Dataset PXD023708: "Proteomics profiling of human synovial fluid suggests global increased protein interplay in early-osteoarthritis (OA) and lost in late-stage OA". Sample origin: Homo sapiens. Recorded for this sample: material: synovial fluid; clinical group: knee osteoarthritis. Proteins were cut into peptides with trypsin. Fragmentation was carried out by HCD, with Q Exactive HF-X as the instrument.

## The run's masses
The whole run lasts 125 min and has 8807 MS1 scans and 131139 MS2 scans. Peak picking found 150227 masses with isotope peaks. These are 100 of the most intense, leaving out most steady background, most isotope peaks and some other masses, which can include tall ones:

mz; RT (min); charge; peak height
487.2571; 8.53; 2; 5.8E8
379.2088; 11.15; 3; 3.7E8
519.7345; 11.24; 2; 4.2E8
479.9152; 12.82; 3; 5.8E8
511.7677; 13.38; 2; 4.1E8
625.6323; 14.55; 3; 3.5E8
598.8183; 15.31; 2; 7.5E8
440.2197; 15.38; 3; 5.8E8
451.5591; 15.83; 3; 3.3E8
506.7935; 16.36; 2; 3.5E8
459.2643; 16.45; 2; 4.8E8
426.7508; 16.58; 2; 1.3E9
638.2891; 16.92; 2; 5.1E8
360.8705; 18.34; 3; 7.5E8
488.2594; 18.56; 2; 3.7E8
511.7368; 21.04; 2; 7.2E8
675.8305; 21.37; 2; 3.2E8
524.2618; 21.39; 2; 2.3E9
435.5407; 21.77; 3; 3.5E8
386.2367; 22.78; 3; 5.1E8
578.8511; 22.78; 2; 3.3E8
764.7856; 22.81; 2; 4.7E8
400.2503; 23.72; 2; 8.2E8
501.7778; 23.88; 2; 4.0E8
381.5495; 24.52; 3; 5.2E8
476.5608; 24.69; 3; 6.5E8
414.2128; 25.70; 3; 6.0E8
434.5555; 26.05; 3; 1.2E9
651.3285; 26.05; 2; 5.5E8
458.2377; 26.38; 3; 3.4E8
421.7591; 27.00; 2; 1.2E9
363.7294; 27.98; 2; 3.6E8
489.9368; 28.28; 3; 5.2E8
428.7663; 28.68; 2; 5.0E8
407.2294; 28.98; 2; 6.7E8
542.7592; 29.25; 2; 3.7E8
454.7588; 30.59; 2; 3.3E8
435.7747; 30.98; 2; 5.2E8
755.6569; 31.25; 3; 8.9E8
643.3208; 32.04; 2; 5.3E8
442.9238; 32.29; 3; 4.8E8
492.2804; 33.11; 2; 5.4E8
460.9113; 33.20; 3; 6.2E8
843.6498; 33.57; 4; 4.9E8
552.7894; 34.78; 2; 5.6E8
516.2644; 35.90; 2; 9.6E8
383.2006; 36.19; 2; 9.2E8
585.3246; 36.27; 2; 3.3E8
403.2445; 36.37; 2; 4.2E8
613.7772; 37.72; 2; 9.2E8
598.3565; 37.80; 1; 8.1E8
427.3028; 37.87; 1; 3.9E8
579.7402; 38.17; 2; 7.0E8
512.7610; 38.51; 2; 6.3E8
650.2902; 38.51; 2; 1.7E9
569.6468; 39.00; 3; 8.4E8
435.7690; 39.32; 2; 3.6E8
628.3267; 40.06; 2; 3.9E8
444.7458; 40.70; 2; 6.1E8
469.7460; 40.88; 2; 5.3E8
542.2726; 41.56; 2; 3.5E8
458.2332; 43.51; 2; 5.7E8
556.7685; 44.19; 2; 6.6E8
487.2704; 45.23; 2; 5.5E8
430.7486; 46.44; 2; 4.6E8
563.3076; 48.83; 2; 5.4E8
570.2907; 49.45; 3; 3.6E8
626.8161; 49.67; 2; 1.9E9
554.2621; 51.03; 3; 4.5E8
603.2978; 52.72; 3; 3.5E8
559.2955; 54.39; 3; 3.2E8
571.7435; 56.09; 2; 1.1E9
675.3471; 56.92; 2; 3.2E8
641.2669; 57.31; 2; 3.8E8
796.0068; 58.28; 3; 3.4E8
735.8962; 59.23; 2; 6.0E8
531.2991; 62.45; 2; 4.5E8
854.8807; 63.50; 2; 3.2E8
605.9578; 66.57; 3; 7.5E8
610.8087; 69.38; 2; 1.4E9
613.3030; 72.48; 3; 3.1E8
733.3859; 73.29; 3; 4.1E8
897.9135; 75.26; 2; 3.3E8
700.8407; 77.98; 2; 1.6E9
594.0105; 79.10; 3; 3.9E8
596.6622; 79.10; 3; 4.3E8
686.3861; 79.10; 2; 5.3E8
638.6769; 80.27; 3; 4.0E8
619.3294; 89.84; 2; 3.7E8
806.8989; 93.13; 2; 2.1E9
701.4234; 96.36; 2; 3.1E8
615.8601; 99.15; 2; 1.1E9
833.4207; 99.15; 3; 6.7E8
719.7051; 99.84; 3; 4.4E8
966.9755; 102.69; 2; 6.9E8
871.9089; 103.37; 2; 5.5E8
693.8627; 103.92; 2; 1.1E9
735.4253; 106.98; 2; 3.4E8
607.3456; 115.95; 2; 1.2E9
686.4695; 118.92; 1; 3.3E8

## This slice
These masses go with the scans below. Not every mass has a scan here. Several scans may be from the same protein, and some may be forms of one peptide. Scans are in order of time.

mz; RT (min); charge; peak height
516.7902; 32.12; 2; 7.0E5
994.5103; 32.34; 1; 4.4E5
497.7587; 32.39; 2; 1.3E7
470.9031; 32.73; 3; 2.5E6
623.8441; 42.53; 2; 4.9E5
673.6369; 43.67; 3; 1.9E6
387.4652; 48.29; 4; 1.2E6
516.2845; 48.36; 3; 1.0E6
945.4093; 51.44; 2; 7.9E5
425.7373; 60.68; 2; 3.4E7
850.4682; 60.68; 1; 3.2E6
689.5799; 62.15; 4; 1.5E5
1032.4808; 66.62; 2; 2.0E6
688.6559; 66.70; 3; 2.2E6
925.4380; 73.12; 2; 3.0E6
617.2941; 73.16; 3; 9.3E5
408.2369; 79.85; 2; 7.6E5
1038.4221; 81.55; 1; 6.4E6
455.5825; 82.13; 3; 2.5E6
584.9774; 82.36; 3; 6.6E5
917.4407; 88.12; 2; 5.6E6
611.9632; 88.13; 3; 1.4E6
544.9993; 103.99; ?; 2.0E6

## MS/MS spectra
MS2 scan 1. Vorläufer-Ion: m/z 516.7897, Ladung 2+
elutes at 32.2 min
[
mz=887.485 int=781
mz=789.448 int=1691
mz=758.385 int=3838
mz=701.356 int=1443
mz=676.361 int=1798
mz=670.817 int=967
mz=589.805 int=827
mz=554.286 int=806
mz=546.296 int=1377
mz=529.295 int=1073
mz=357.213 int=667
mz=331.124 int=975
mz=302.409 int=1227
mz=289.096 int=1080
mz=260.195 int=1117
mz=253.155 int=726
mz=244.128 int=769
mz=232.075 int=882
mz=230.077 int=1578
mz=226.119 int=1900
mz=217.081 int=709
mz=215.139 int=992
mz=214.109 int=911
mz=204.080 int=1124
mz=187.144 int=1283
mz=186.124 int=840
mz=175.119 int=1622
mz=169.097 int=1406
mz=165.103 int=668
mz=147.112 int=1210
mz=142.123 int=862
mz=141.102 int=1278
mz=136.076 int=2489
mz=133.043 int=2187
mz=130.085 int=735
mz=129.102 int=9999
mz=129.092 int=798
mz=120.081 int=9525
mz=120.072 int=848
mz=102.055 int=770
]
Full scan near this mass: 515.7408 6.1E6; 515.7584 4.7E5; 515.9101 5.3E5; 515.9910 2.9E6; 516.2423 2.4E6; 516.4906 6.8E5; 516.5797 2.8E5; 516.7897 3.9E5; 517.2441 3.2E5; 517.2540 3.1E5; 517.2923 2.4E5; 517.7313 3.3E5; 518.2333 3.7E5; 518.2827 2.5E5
Ion assignments: y1 +K at 147.112, y2 +L at 260.195, y5 +GPD at 529.295, y6 +F at 676.361, y7 +L at 789.448, b2 +DK at 244.128, b3 +L at 357.213, y1-H2O at 129.102, y1-NH3 at 130.085, b2-H2O at 226.119, immonium F at 120.081
Proposed sequence: DKLFGPDLK
Conf.: 99%
Source protein: Alpha-2-antiplasmin (SERPINF2, P08697)

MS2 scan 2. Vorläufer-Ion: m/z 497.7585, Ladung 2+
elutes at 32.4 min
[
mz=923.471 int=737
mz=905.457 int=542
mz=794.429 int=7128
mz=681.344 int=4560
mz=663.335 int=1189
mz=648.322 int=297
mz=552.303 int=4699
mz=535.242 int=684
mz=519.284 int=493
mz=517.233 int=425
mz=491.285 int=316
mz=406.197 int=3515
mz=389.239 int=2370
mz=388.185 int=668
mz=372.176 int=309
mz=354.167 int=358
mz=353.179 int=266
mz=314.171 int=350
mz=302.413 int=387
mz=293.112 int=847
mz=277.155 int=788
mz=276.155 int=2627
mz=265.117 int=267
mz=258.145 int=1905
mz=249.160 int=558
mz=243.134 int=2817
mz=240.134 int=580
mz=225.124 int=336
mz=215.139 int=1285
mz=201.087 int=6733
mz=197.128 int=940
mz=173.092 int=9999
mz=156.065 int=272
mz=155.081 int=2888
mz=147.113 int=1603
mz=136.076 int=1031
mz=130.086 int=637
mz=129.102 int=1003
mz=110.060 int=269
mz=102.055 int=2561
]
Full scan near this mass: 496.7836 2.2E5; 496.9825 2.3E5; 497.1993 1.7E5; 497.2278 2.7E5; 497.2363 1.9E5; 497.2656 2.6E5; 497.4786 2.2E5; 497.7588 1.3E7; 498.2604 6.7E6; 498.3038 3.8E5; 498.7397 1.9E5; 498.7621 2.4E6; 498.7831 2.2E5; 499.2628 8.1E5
Ion assignments: y1 +K at 147.113, y2 +E at 276.155, y3 +L at 389.239, y4 +Y at 552.303, y5 +E at 681.344, y6 +I at 794.429, y7 +E at 923.471, b2 +AE at 201.087, b3 +I at 314.171, y1-H2O at 129.102, y1-NH3 at 130.086, y2-H2O at 258.145, y5-H2O at 663.335, y7-H2O at 905.457, a2 at 173.092, int(EI-CO) at 215.139, int(EI-H2O) at 225.124, int(EI) at 243.134, int(YL-CO) at 249.160, int(EY-CO) at 265.117, int(YL) at 277.155, int(EY) at 293.112, int(EIE-H2O) at 354.167, int(EIE) at 372.176, int(IEY-H2O) at 388.185, int(IEY) at 406.197, int(IEYL) at 519.284, int(EIEY) at 535.242, immonium E at 102.055, immonium Y at 136.076
Proposed sequence: AEIEYLEK
Conf.: 99%
Source protein: L-selectin (SELL, P14151)

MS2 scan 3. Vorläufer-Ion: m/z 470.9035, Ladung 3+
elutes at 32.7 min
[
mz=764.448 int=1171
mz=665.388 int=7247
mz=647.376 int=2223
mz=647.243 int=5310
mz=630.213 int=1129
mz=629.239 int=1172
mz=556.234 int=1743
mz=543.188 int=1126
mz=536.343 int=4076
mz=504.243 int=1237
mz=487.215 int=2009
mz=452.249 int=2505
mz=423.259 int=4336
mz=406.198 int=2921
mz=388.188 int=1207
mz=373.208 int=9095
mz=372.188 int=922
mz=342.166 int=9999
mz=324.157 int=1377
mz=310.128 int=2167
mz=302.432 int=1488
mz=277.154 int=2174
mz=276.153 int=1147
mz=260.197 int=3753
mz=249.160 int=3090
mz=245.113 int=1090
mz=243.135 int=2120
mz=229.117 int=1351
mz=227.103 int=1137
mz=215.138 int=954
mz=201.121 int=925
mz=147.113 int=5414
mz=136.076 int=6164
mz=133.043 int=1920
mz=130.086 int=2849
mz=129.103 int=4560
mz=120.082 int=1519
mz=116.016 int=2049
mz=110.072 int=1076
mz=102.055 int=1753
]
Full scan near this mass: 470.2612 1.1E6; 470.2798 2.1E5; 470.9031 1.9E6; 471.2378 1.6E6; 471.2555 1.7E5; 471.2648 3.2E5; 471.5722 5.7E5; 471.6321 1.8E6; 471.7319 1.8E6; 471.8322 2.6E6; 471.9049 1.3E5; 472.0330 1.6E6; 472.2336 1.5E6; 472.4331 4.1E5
Ion assignments: y1 +K at 147.113, y2 +I at 260.197, y3 +Y at 423.259, y4 +I at 536.343, y5 +E at 665.388, y6 +V at 764.448, b3 +NKE at 372.188, b4 +D at 487.215, b5 +C[Carbamidomethyl] at 647.243, y1-H2O at 129.103, y1-NH3 at 130.086, y5-H2O at 647.376, b5-H2O at 629.239, b5-NH3 at 630.213, int(VE-CO) at 201.121, int(EI-CO) at 215.138, int(VE) at 229.117, int(EI) at 243.135, int(IY-CO) at 249.160, int(IY) at 277.154, int(EIY-H2O) at 388.188, int(EIY) at 406.198, immonium E at 102.055, immonium C(cam) at 133.043, immonium Y at 136.076
Proposed sequence: NKEDC[Carbamidomethyl]VEIYIK
Conf.: 99%
Source protein: L-selectin (SELL, P14151)

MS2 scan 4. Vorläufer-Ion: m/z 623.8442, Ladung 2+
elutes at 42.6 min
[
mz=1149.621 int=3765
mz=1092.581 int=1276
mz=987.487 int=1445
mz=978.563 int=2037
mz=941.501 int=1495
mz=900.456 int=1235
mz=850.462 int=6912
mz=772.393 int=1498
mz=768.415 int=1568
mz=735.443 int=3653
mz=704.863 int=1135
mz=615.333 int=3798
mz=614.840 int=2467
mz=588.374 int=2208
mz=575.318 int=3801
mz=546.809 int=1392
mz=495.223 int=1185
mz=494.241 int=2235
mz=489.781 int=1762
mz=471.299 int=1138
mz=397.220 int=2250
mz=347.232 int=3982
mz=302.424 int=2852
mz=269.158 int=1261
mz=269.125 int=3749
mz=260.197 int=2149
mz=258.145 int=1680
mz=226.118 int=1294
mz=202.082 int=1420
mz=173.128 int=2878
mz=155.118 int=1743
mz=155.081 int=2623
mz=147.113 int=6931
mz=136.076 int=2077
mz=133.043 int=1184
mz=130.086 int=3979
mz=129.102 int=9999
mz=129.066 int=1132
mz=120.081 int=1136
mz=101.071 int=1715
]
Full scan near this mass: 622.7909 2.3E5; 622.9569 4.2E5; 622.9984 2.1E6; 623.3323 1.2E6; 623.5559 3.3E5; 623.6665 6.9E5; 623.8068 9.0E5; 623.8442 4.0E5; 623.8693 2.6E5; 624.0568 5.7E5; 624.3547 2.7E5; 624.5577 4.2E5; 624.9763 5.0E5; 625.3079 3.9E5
Ion assignments: y1 +K at 147.113, y2 +L at 260.197, y3 +S at 347.232, y5 +LQ at 588.374, y6 +F at 735.443, y7 +D at 850.462, y8 +K at 978.563, y8++ at 489.781, y9++ +N at 546.809, y10 +G at 1149.621, y10++ at 575.318, b2 +PG at 155.081, b3 +N at 269.125, b4 +K at 397.220, b7 +DFL at 772.393, b8 +Q at 900.456, b9 +S at 987.487, b9++ at 494.241, y1-H2O at 129.102, y1-NH3 at 130.086, b5-NH3 at 495.223, precursor-H2O++ at 614.840, precursor-NH3++ at 615.333, immonium Q at 101.071, immonium F at 120.081
Proposed sequence: PGNKDFLQSLK
Conf.: 99%
Source protein: Alpha-2-antiplasmin (SERPINF2, P08697)

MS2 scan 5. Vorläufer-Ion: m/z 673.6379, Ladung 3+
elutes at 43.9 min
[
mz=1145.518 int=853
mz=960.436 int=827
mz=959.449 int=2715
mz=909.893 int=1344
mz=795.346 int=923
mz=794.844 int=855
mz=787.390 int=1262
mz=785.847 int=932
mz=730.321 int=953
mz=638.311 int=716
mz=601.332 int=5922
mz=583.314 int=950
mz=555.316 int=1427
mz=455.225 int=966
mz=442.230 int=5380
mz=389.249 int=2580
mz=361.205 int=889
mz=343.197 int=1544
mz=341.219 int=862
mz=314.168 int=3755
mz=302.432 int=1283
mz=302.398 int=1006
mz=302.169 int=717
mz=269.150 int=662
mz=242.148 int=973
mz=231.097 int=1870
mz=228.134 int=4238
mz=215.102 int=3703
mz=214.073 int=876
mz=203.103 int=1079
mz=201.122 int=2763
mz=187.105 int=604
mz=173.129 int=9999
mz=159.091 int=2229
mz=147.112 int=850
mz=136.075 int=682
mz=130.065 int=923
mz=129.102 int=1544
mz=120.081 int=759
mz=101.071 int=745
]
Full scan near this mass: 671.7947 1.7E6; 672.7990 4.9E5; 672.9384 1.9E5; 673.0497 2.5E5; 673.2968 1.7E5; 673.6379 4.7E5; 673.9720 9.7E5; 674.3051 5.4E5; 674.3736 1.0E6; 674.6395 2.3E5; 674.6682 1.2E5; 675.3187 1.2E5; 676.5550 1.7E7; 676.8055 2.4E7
Ion assignments: y1 +K at 147.112, y3 +NK at 389.249, y5 +PN[Deamidated] at 601.332, y7 +GE at 787.390, y9 +GD at 959.449, y10 +W at 1145.518, y13++ +AEN at 730.321, y14++ +E at 794.844, y16++ +TE at 909.893, b2 +SL at 201.122, b3 +T at 302.169, y1-H2O at 129.102, y14-H2O++ at 785.847, a2 at 173.129, int(TE-CO) at 203.103, int(TE) at 231.097, int(PN[Deamidated]NK) at 455.225, immonium W at 159.091, y14++ M+1 at 795.346
Proposed sequence: SLTEEAENWGDGEPN[Deamidated]NKK
Conf.: 95%
Source protein: L-selectin (SELL, P14151)

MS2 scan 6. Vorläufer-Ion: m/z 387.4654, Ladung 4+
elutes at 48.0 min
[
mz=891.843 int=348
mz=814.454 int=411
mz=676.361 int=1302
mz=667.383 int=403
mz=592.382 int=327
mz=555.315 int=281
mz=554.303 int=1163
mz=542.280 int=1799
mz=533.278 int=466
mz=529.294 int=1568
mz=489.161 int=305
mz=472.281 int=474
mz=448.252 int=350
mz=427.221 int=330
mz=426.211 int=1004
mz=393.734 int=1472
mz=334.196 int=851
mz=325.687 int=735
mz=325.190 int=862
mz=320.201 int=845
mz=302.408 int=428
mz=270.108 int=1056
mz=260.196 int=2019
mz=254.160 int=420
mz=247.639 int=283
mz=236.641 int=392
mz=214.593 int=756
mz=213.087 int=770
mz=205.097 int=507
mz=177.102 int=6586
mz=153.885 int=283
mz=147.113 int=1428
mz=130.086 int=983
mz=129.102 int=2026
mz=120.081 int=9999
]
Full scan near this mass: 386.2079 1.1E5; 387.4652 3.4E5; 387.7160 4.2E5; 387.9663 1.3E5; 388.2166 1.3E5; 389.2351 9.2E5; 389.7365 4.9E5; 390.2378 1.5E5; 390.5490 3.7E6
Against scan 1, this peptide measures about 514.27 Da heavier. Recurring here: that scan's y1, y2, y5 and y6.
Ion assignments: y1 +K at 147.113, y2 +L at 260.196, y4 +PD at 472.281, y4++ at 236.641, y5 +G at 529.294, y6 +F at 676.361, y12+++ at 448.252, b2 +GF at 205.097, y1-H2O at 129.102, y1-NH3 at 130.086, a2 at 177.102, int(PD) at 213.087, int(PR) at 254.160, int(GPD) at 270.108, int(PRGD) at 426.211, int(PRGDK) at 554.303, int(PRGDKL) at 667.383, immonium F at 120.081
Proposed sequence: GFPRGDKLFGPDLK
Conf.: 90%
Source protein: Alpha-2-antiplasmin (SERPINF2, P08697)

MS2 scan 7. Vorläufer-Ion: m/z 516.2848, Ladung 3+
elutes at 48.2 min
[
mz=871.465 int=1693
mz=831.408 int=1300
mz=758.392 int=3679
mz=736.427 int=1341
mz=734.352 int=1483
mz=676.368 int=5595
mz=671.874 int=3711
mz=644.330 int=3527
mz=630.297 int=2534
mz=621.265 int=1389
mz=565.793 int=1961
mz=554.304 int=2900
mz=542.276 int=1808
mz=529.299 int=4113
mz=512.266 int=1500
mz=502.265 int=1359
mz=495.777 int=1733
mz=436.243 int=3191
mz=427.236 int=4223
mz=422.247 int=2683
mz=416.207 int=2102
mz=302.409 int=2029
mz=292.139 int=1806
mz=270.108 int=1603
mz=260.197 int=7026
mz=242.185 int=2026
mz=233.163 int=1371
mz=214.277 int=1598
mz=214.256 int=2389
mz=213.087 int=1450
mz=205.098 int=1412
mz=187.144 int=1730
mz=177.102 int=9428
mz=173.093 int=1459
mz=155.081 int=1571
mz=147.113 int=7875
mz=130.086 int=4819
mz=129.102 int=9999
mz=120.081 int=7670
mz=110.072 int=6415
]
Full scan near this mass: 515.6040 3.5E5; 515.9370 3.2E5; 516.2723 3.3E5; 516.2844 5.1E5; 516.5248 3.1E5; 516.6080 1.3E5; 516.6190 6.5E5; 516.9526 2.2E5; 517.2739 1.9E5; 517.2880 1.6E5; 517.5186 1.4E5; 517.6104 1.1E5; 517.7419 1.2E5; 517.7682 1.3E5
The same neutral mass as scan 6, in a different charge state and at about the same time. Shared peaks include that scan's b2, y1, y2, y5 and y6.
Ion assignments: y1 +K at 147.113, y2 +L at 260.197, y5 +GPD at 529.299, y6 +F at 676.368, y12++ at 671.874, b2 +GF at 205.098, b6 at 630.297, b7 +K at 758.392, b8++ +L at 436.243, b12++ at 644.330, y1-H2O at 129.102, y1-NH3 at 130.086, y2-H2O at 242.185, y5-NH3 at 512.266, b8-H2O++ at 427.236, a2 at 177.102, int(GP) at 155.081, int(PD) at 213.087, int(GPD) at 270.108, int(PRGDK) at 554.304, immonium F at 120.081
Proposed sequence: GFPRGDKLFGPDLK
Conf.: 99%
Source protein: Alpha-2-antiplasmin (SERPINF2, P08697)

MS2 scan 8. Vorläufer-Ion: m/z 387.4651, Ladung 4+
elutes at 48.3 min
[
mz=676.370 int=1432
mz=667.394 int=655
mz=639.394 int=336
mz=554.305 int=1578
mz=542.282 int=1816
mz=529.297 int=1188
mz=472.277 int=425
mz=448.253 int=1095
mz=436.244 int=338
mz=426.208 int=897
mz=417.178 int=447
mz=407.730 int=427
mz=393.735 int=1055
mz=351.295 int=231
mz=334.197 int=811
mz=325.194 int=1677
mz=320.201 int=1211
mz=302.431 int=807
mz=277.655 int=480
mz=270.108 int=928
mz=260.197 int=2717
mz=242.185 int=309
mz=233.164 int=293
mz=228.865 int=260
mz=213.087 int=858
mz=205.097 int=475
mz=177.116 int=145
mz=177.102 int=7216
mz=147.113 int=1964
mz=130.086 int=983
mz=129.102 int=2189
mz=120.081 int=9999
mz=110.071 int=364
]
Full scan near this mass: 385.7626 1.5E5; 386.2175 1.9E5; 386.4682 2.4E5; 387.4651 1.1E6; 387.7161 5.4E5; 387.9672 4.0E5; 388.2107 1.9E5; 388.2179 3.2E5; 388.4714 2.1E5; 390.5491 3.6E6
The same precursor as scan 6 and at about the same time. Recurring here: that scan's b2, y1, y2, y4, y5, y6 and y12+++.
Ion assignments: y1 +K at 147.113, y2 +L at 260.197, y4 +PD at 472.277, y5 +G at 529.297, y6 +F at 676.370, y12+++ at 448.253, b2 +GF at 205.097, b8++ at 436.244, y1-H2O at 129.102, y1-NH3 at 130.086, y2-H2O at 242.185, a2 at 177.102, int(PD) at 213.087, int(GPD) at 270.108, int(FGPD) at 417.178, int(PRGD) at 426.208, int(PRGDK) at 554.305, immonium F at 120.081
Proposed sequence: GFPRGDKLFGPDLK
Conf.: 90%
Source protein: Alpha-2-antiplasmin (SERPINF2, P08697)

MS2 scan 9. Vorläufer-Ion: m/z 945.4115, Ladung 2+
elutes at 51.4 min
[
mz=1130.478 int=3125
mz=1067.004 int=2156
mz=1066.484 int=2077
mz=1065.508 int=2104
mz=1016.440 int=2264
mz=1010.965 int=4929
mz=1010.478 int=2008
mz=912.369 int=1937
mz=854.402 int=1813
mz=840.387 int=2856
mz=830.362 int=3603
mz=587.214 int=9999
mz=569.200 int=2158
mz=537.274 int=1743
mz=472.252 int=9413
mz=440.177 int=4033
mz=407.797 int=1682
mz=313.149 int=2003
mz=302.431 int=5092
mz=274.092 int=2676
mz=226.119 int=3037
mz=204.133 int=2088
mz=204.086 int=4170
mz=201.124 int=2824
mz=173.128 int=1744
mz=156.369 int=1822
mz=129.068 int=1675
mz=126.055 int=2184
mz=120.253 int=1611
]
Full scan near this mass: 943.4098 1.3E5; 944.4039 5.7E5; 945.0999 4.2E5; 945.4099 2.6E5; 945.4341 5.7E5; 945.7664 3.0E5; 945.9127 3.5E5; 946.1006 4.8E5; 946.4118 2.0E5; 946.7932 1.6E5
Against scan 5, the neutral mass is about 129.08 Da lighter. Recurring here: that scan's b2. Moved by the same mass: that scan's y5 to 472.252 (y4 here), y9 to 830.362 (y8 here), y10 to 1016.440 (y9 here).
Ion assignments: y4 at 472.252, y8 at 830.362, y9 +W at 1016.440, y10 +N at 1130.478, b2 +SL at 201.124, a2 at 173.128
Proposed sequence: SLTEEAENWGDGEPNNK
Conf.: 90%
Source protein: L-selectin (SELL, P14151)

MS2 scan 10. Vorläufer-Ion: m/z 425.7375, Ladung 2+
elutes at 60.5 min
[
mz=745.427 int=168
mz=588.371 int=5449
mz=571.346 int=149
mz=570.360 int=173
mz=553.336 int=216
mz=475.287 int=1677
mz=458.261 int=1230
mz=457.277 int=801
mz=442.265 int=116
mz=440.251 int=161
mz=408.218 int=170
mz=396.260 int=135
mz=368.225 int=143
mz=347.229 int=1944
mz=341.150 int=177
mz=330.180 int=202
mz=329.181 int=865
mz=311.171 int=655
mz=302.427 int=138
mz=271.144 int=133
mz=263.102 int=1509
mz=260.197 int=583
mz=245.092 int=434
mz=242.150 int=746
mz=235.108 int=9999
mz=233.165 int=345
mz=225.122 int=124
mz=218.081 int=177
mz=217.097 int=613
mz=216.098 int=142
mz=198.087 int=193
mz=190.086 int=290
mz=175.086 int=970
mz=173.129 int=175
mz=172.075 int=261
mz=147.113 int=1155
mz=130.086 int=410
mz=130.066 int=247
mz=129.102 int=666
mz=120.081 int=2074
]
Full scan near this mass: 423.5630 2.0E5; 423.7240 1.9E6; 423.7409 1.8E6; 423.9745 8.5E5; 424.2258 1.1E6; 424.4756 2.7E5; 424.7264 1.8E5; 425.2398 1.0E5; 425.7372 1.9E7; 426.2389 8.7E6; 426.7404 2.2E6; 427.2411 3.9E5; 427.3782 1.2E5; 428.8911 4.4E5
Relative to scan 4, the neutral mass is about 396.21 Da lighter. Shared peaks include scan 4's y1, y2, y3 and y5.
Ion assignments: y1 +K at 147.113, y2 +L at 260.197, y3 +S at 347.229, y4 +Q at 475.287, y5 +L at 588.371, y6++ +F at 368.225, b2 +DF at 263.102, y1-H2O at 129.102, y1-NH3 at 130.086, y4-H2O at 457.277, y4-NH3 at 458.261, y5-H2O at 570.360, y5-NH3 at 571.346, b2-H2O at 245.092, a2 at 235.108, int(QS-H2O) at 198.087, int(QS) at 216.098, int(LQ) at 242.150, int(LQS-H2O) at 311.171, int(LQS) at 329.181, int(LQSL) at 442.265, immonium F at 120.081
Proposed sequence: DFLQSLK
Conf.: 99%
Source protein: Alpha-2-antiplasmin (SERPINF2, P08697)

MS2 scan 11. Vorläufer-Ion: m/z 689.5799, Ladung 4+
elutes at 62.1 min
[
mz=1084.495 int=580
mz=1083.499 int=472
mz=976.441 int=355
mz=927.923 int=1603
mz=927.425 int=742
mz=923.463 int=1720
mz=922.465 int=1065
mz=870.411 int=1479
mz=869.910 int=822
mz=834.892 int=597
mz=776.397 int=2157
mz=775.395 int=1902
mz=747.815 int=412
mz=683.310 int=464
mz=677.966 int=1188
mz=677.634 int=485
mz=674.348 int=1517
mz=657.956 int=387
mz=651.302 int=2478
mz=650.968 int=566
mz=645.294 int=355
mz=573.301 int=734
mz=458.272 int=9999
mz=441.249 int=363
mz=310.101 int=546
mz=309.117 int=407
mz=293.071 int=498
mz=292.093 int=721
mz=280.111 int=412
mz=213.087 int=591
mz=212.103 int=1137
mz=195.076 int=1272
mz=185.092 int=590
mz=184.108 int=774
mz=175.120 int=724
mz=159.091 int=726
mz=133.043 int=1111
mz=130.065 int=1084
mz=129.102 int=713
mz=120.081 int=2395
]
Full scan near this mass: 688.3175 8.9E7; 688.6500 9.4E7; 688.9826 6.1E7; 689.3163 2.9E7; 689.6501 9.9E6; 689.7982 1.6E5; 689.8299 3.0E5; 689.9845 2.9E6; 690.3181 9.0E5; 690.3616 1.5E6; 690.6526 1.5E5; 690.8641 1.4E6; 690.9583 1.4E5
Ion assignments: -
Proposed sequence: unassigned

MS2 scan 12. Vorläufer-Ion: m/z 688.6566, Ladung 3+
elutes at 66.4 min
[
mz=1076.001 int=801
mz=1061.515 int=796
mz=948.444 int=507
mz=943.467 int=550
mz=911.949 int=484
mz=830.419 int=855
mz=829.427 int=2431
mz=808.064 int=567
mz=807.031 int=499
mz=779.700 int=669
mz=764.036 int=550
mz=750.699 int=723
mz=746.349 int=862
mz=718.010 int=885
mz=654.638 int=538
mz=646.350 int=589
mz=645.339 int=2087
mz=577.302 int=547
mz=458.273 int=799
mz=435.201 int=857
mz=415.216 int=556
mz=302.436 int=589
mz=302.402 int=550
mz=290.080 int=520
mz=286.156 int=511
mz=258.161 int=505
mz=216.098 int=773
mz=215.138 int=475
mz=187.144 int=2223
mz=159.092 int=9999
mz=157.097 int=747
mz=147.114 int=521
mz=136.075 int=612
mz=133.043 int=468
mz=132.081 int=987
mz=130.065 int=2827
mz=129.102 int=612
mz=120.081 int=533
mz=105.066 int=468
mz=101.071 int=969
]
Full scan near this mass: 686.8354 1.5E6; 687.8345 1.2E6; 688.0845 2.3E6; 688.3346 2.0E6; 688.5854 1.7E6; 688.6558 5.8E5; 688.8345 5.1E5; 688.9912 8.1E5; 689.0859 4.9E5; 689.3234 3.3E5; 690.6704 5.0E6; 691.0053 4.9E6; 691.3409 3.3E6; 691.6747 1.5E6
Ion assignments: y1 +K at 147.114, y3 +C[Carbamidomethyl]Q at 435.201, y5 +PI at 645.339, y7 +PS at 829.427, y7++ at 415.216, y8 +N at 943.467, b2 +TI at 215.138, y1-H2O at 129.102, a2 at 187.144, int(C[Carbamidomethyl]E) at 290.080, immonium Q at 101.071, immonium C(cam) at 133.043, immonium W at 159.092
Proposed sequence: TIC[Carbamidomethyl]ESSGIWSNPSPIC[Carbamidomethyl]QK
Conf.: 90%
Source protein: L-selectin (SELL, P14151)

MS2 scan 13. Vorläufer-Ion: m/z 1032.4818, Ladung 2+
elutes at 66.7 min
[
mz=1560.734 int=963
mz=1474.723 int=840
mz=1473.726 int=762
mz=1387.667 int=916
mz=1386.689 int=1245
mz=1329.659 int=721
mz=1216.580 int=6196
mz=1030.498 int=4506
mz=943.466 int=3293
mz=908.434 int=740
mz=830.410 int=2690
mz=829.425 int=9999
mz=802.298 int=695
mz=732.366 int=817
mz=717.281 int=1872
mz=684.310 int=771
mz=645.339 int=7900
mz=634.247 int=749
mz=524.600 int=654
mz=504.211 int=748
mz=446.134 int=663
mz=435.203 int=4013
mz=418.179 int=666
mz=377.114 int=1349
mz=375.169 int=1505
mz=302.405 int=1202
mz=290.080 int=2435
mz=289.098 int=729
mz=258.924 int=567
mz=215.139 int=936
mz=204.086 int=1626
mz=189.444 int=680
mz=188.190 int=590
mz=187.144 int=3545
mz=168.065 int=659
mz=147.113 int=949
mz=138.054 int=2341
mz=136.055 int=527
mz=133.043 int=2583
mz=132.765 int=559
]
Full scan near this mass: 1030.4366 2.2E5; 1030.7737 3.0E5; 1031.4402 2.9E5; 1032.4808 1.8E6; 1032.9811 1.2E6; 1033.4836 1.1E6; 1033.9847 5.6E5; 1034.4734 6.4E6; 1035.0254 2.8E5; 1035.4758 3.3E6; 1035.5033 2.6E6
Same neutral mass as scan 12, at another charge and at about the same time. Shared peaks include scan 12's b2, y1, y3, y5, y7 and y8.
Ion assignments: y1 +K at 147.113, y3 +C[Carbamidomethyl]Q at 435.203, y5 +PI at 645.339, y6 +S at 732.366, y7 +P at 829.425, y8 +N at 943.466, y9 +S at 1030.498, y10 +W at 1216.580, y11 +I at 1329.659, y12 +G at 1386.689, y13 +S at 1473.726, y14 +S at 1560.734, b2 +TI at 215.139, b3 +C[Carbamidomethyl] at 375.169, b4 +E at 504.211, y3-NH3 at 418.179, b7-H2O at 717.281, a2 at 187.144, int(C[Carbamidomethyl]Q) at 289.098, int(C[Carbamidomethyl]E) at 290.080, int(C[Carbamidomethyl]ES) at 377.114, immonium C(cam) at 133.043, y13 M+1 at 1474.723
Proposed sequence: TIC[Carbamidomethyl]ESSGIWSNPSPIC[Carbamidomethyl]QK
Conf.: 99%
Source protein: L-selectin (SELL, P14151)

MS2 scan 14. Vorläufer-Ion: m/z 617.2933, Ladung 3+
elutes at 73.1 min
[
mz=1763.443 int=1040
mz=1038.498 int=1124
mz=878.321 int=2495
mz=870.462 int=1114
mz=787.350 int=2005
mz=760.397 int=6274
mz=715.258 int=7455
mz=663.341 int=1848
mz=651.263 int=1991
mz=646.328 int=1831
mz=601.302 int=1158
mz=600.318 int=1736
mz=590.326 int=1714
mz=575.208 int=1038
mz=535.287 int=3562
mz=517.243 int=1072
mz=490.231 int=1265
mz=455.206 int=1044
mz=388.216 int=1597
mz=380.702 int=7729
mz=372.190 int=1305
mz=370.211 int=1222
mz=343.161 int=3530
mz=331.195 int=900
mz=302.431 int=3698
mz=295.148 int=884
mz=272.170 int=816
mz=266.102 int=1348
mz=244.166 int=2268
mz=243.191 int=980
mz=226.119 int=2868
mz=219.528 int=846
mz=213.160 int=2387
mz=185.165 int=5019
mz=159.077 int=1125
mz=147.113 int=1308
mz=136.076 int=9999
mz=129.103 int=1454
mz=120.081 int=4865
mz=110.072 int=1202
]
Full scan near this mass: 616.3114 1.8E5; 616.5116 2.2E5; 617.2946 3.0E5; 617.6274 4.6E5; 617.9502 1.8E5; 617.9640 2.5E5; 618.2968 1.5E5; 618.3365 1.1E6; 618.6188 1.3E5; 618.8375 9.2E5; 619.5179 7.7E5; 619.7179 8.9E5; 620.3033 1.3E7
Ion assignments: y1 +K at 147.113, y2 +P at 244.166, y3 +S at 331.195, y4 +G at 388.216, y5 +F at 535.287, y6 +Q at 663.341, y7 +P at 760.397, y7++ at 380.702, y9 +DY at 1038.498, b2 +LV at 213.160, y1-H2O at 129.103, y4-H2O at 370.211, y6-NH3 at 646.328, y7-NH3++ at 372.190, a2 at 185.165, int(PQ) at 226.119, int(PQFGS) at 517.243, int(PPM[Oxidation]EED) at 715.258, immonium F at 120.081, immonium Y at 136.076
Proposed sequence: LVPPM[Oxidation]EEDYPQFGSPK
Conf.: 99%
Source protein: Alpha-2-antiplasmin (SERPINF2, P08697)

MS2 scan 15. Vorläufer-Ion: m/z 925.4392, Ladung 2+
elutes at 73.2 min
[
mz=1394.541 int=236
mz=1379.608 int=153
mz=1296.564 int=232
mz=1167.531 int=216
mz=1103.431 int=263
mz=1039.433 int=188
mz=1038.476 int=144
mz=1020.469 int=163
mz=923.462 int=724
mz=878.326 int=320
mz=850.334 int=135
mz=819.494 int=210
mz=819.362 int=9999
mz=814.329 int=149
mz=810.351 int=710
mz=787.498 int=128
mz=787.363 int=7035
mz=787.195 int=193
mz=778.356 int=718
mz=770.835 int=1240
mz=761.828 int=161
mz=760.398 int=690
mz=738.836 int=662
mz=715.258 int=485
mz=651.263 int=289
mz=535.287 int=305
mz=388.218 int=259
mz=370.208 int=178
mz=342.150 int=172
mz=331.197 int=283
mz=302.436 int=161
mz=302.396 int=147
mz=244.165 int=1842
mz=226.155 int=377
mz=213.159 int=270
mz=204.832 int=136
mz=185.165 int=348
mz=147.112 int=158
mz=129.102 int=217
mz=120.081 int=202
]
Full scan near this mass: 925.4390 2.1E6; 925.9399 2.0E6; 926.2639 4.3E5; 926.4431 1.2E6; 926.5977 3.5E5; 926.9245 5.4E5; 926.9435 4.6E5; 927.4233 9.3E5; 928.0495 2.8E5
The same neutral mass as scan 14, in a different charge state and at about the same time. Recurring here: that scan's b2, y1, y2, y3, y4, y5 and y7.
Ion assignments: y1 +K at 147.112, y2 +P at 244.165, y3 +S at 331.197, y4 +G at 388.218, y5 +F at 535.287, y7 +PQ at 760.398, y8 +Y at 923.462, y10 +ED at 1167.531, y11 +E at 1296.564, y13++ +PM[Oxidation] at 770.835, y14++ +P at 819.362, b2 +LV at 213.159, y1-H2O at 129.102, y2-H2O at 226.155, y4-H2O at 370.208, y9-H2O at 1020.469, y12-CH4SO at 1379.608, y13-CH4SO++ at 738.836, y13-H2O++ at 761.828, y14-CH4SO++ at 787.363, y14-H2O++ at 810.351, a2 at 185.165, int(PPM[Oxidation]) at 342.150, int(PPM[Oxidation]EED) at 715.258, immonium F at 120.081
Proposed sequence: LVPPM[Oxidation]EEDYPQFGSPK
Conf.: 99%
Source protein: Alpha-2-antiplasmin (SERPINF2, P08697)

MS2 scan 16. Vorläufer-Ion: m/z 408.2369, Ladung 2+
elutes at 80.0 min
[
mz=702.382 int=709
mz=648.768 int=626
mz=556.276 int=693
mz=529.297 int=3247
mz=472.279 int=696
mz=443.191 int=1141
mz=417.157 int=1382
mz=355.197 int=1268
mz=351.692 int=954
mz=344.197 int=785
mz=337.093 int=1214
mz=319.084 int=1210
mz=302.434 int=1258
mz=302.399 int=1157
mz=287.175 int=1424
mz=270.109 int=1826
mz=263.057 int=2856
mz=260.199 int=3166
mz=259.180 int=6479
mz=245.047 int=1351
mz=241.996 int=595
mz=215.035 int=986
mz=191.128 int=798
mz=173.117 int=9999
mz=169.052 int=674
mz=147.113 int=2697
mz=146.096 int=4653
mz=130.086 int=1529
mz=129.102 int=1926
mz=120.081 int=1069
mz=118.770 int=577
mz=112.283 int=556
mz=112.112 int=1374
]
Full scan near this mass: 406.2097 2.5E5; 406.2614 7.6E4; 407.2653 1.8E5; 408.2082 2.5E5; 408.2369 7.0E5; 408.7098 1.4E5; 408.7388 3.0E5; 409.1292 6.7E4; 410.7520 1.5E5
Ion assignments: -
Proposed sequence: unknown

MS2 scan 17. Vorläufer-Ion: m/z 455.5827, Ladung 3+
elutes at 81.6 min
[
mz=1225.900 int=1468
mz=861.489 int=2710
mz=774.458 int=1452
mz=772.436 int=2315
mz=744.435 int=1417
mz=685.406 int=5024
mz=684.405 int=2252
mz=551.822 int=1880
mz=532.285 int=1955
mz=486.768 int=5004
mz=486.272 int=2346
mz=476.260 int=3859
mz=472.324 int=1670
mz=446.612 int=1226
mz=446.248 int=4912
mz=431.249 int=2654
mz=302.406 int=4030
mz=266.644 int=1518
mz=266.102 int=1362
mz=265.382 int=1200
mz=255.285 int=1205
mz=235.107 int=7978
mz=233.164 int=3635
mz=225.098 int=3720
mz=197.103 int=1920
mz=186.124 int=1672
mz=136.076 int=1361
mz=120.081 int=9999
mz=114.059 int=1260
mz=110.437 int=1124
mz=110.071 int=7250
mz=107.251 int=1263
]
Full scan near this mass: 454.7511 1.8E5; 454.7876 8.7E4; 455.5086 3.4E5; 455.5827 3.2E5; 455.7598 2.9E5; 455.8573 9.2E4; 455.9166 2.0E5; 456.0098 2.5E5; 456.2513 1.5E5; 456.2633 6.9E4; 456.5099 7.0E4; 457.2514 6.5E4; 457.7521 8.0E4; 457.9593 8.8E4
Ion assignments: y4 at 476.260, y6 +LK[Carbamidomethyl] at 774.458, y7 +S at 861.489, y7++ at 431.249, y9++ +LQ at 551.822, y8-H2O++ at 486.272, y8-NH3++ at 486.768, a2 at 235.107, immonium F at 120.081
Proposed sequence: DFLQSLK[Carbamidomethyl]GFPR
Conf.: 40%
Source protein: Alpha-2-antiplasmin (SERPINF2, P08697), if the peptide is right

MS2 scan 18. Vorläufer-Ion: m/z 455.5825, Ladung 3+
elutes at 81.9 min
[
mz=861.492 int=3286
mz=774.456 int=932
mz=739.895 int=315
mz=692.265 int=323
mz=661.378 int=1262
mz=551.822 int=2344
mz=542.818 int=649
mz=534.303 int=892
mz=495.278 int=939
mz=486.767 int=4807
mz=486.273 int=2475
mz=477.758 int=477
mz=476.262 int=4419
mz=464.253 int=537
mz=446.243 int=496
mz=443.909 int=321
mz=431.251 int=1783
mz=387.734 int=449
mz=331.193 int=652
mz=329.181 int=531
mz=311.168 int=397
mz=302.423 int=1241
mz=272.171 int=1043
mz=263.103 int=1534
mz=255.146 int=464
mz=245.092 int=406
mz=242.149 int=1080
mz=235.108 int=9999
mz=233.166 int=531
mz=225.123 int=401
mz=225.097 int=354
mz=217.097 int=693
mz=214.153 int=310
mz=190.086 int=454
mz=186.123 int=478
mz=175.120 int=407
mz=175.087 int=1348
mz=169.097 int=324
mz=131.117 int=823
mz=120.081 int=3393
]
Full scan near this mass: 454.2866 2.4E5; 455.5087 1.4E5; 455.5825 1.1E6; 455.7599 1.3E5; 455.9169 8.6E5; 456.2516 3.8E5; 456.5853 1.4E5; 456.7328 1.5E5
Against scan 10, this peptide measures about 514.27 Da heavier. Shared peaks include that scan's b2. Shifted by that mass: that scan's y1 to 661.378 (y5 here), y2 to 774.456 (y6 here), y3 to 861.492 (y7 here).
Ion assignments: y1 +R at 175.120, y2 +P at 272.171, y4 +GF at 476.262, y5 +K[Carbamidomethyl] at 661.378, y5++ at 331.193, y6 +L at 774.456, y6++ at 387.734, y7 +S at 861.492, y7++ at 431.251, y8++ +Q at 495.278, y9++ +L at 551.822, b2 +DF at 263.103, y2-NH3 at 255.146, y8-H2O++ at 486.273, y8-NH3++ at 486.767, y9-H2O++ at 542.818, b2-H2O at 245.092, a2 at 235.108, int(LQ-CO) at 214.153, int(LQ) at 242.149, int(LQS) at 329.181, immonium F at 120.081
Proposed sequence: DFLQSLK[Carbamidomethyl]GFPR
Conf.: 75%
Source protein: Alpha-2-antiplasmin (SERPINF2, P08697), if the peptide is right

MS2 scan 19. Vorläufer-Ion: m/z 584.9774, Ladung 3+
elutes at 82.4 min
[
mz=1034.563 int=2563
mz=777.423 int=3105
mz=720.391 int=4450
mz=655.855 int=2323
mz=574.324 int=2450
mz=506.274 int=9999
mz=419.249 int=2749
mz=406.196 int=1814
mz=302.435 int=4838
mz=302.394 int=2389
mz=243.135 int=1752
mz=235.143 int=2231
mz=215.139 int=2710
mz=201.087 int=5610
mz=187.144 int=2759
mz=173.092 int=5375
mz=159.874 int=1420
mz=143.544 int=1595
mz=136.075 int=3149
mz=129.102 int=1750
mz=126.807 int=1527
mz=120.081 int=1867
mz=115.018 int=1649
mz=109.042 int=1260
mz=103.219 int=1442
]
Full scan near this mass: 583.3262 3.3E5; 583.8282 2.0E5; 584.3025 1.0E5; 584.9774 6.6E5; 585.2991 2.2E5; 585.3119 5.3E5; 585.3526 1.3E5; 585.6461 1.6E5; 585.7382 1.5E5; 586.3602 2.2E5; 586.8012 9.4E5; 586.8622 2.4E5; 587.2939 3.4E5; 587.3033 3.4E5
Ion assignments: y4 at 506.274, y6 +TL at 720.391, y8 +EK[Carbamidomethyl] at 1034.563, y9++ +L at 574.324, y10++ +Y at 655.855, b2 +AE at 201.087, a2 at 173.092, int(TL-CO) at 187.144, int(TL) at 215.139, int(EI) at 243.135, int(IEY) at 406.196, immonium F at 120.081, immonium Y at 136.075
Proposed sequence: AEIEYLEK[Carbamidomethyl]TLPFSR
Conf.: 35%
Source protein: L-selectin (SELL, P14151), if the peptide is right

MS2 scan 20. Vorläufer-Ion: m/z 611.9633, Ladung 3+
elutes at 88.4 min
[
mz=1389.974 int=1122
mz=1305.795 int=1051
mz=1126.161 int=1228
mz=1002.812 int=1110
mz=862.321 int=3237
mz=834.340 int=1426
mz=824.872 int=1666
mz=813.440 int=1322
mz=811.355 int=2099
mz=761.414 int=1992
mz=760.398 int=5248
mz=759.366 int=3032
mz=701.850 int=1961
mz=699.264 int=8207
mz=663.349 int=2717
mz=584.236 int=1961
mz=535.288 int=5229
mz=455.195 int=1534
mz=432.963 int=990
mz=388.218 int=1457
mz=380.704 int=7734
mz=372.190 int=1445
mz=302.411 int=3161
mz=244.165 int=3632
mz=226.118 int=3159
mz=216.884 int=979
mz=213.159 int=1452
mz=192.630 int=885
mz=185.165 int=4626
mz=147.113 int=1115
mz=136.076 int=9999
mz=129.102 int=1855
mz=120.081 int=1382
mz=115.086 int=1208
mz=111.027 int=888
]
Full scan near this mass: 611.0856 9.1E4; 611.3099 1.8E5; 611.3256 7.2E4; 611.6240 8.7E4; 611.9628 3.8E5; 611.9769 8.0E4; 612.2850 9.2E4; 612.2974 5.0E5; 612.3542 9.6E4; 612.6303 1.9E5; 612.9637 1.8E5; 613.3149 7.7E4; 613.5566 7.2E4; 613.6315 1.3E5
Relative to scan 14, the neutral mass is about 15.99 Da lighter. Recurring here: scan 14's b2, y1, y2, y4, y5, y6, y7 and y7++.
Ion assignments: y1 +K at 147.113, y2 +P at 244.165, y4 +GS at 388.218, y5 +F at 535.288, y6 +Q at 663.349, y7 +P at 760.398, y7++ at 380.704, y14++ at 811.355, b2 +LV at 213.159, y1-H2O at 129.102, y7-NH3++ at 372.190, a2 at 185.165, int(PQ) at 226.118, int(PPME) at 455.195, int(PPMEE) at 584.236, int(PPMEED) at 699.264, immonium F at 120.081, immonium Y at 136.076
Proposed sequence: LVPPMEEDYPQFGSPK
Conf.: 90%
Source protein: Alpha-2-antiplasmin (SERPINF2, P08697)

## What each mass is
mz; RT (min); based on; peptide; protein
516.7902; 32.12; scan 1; DKLFGPDLK; SERPINF2
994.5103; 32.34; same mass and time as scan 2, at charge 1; AEIEYLEK; SELL
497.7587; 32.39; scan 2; AEIEYLEK; SELL
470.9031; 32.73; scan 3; NKEDC[Carbamidomethyl]VEIYIK; SELL
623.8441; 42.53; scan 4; PGNKDFLQSLK; SERPINF2
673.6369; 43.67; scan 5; SLTEEAENWGDGEPN[Deamidated]NKK; SELL
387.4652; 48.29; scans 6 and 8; GFPRGDKLFGPDLK; SERPINF2
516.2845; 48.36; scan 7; GFPRGDKLFGPDLK; SERPINF2
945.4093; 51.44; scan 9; SLTEEAENWGDGEPNNK; SELL
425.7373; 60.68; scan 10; DFLQSLK; SERPINF2
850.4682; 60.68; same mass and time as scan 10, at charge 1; DFLQSLK; SERPINF2
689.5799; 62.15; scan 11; unknown; -
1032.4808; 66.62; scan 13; TIC[Carbamidomethyl]ESSGIWSNPSPIC[Carbamidomethyl]QK; SELL
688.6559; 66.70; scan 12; TIC[Carbamidomethyl]ESSGIWSNPSPIC[Carbamidomethyl]QK; SELL
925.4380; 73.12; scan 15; LVPPM[Oxidation]EEDYPQFGSPK; SERPINF2
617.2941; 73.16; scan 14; LVPPM[Oxidation]EEDYPQFGSPK; SERPINF2
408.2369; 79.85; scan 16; unknown; -
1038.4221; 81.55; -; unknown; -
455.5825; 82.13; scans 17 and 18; DFLQSLK[Carbamidomethyl]GFPR (uncertain); SERPINF2, if the peptide is right
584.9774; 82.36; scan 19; AEIEYLEK[Carbamidomethyl]TLPFSR (only a guess); SELL, if the peptide is right
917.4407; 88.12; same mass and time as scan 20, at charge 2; LVPPMEEDYPQFGSPK; SERPINF2
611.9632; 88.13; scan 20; LVPPMEEDYPQFGSPK; SERPINF2
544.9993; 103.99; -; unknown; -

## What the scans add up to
- Scans 1, 4, 6, 7, 8, 10, 14, 15 and 20: 5 peptides of Alpha-2-antiplasmin (SERPINF2, P08697). These scans cover residues 451-491 of its 491 residues. Scans 17 and 18 may belong here too.
- Scans 2, 3, 5, 9, 12 and 13: 5 peptides of L-selectin (SELL, P14151). These scans cover residues 71-78, 106-134 and 301-318 of its 372 residues. Scan 19 may belong here too.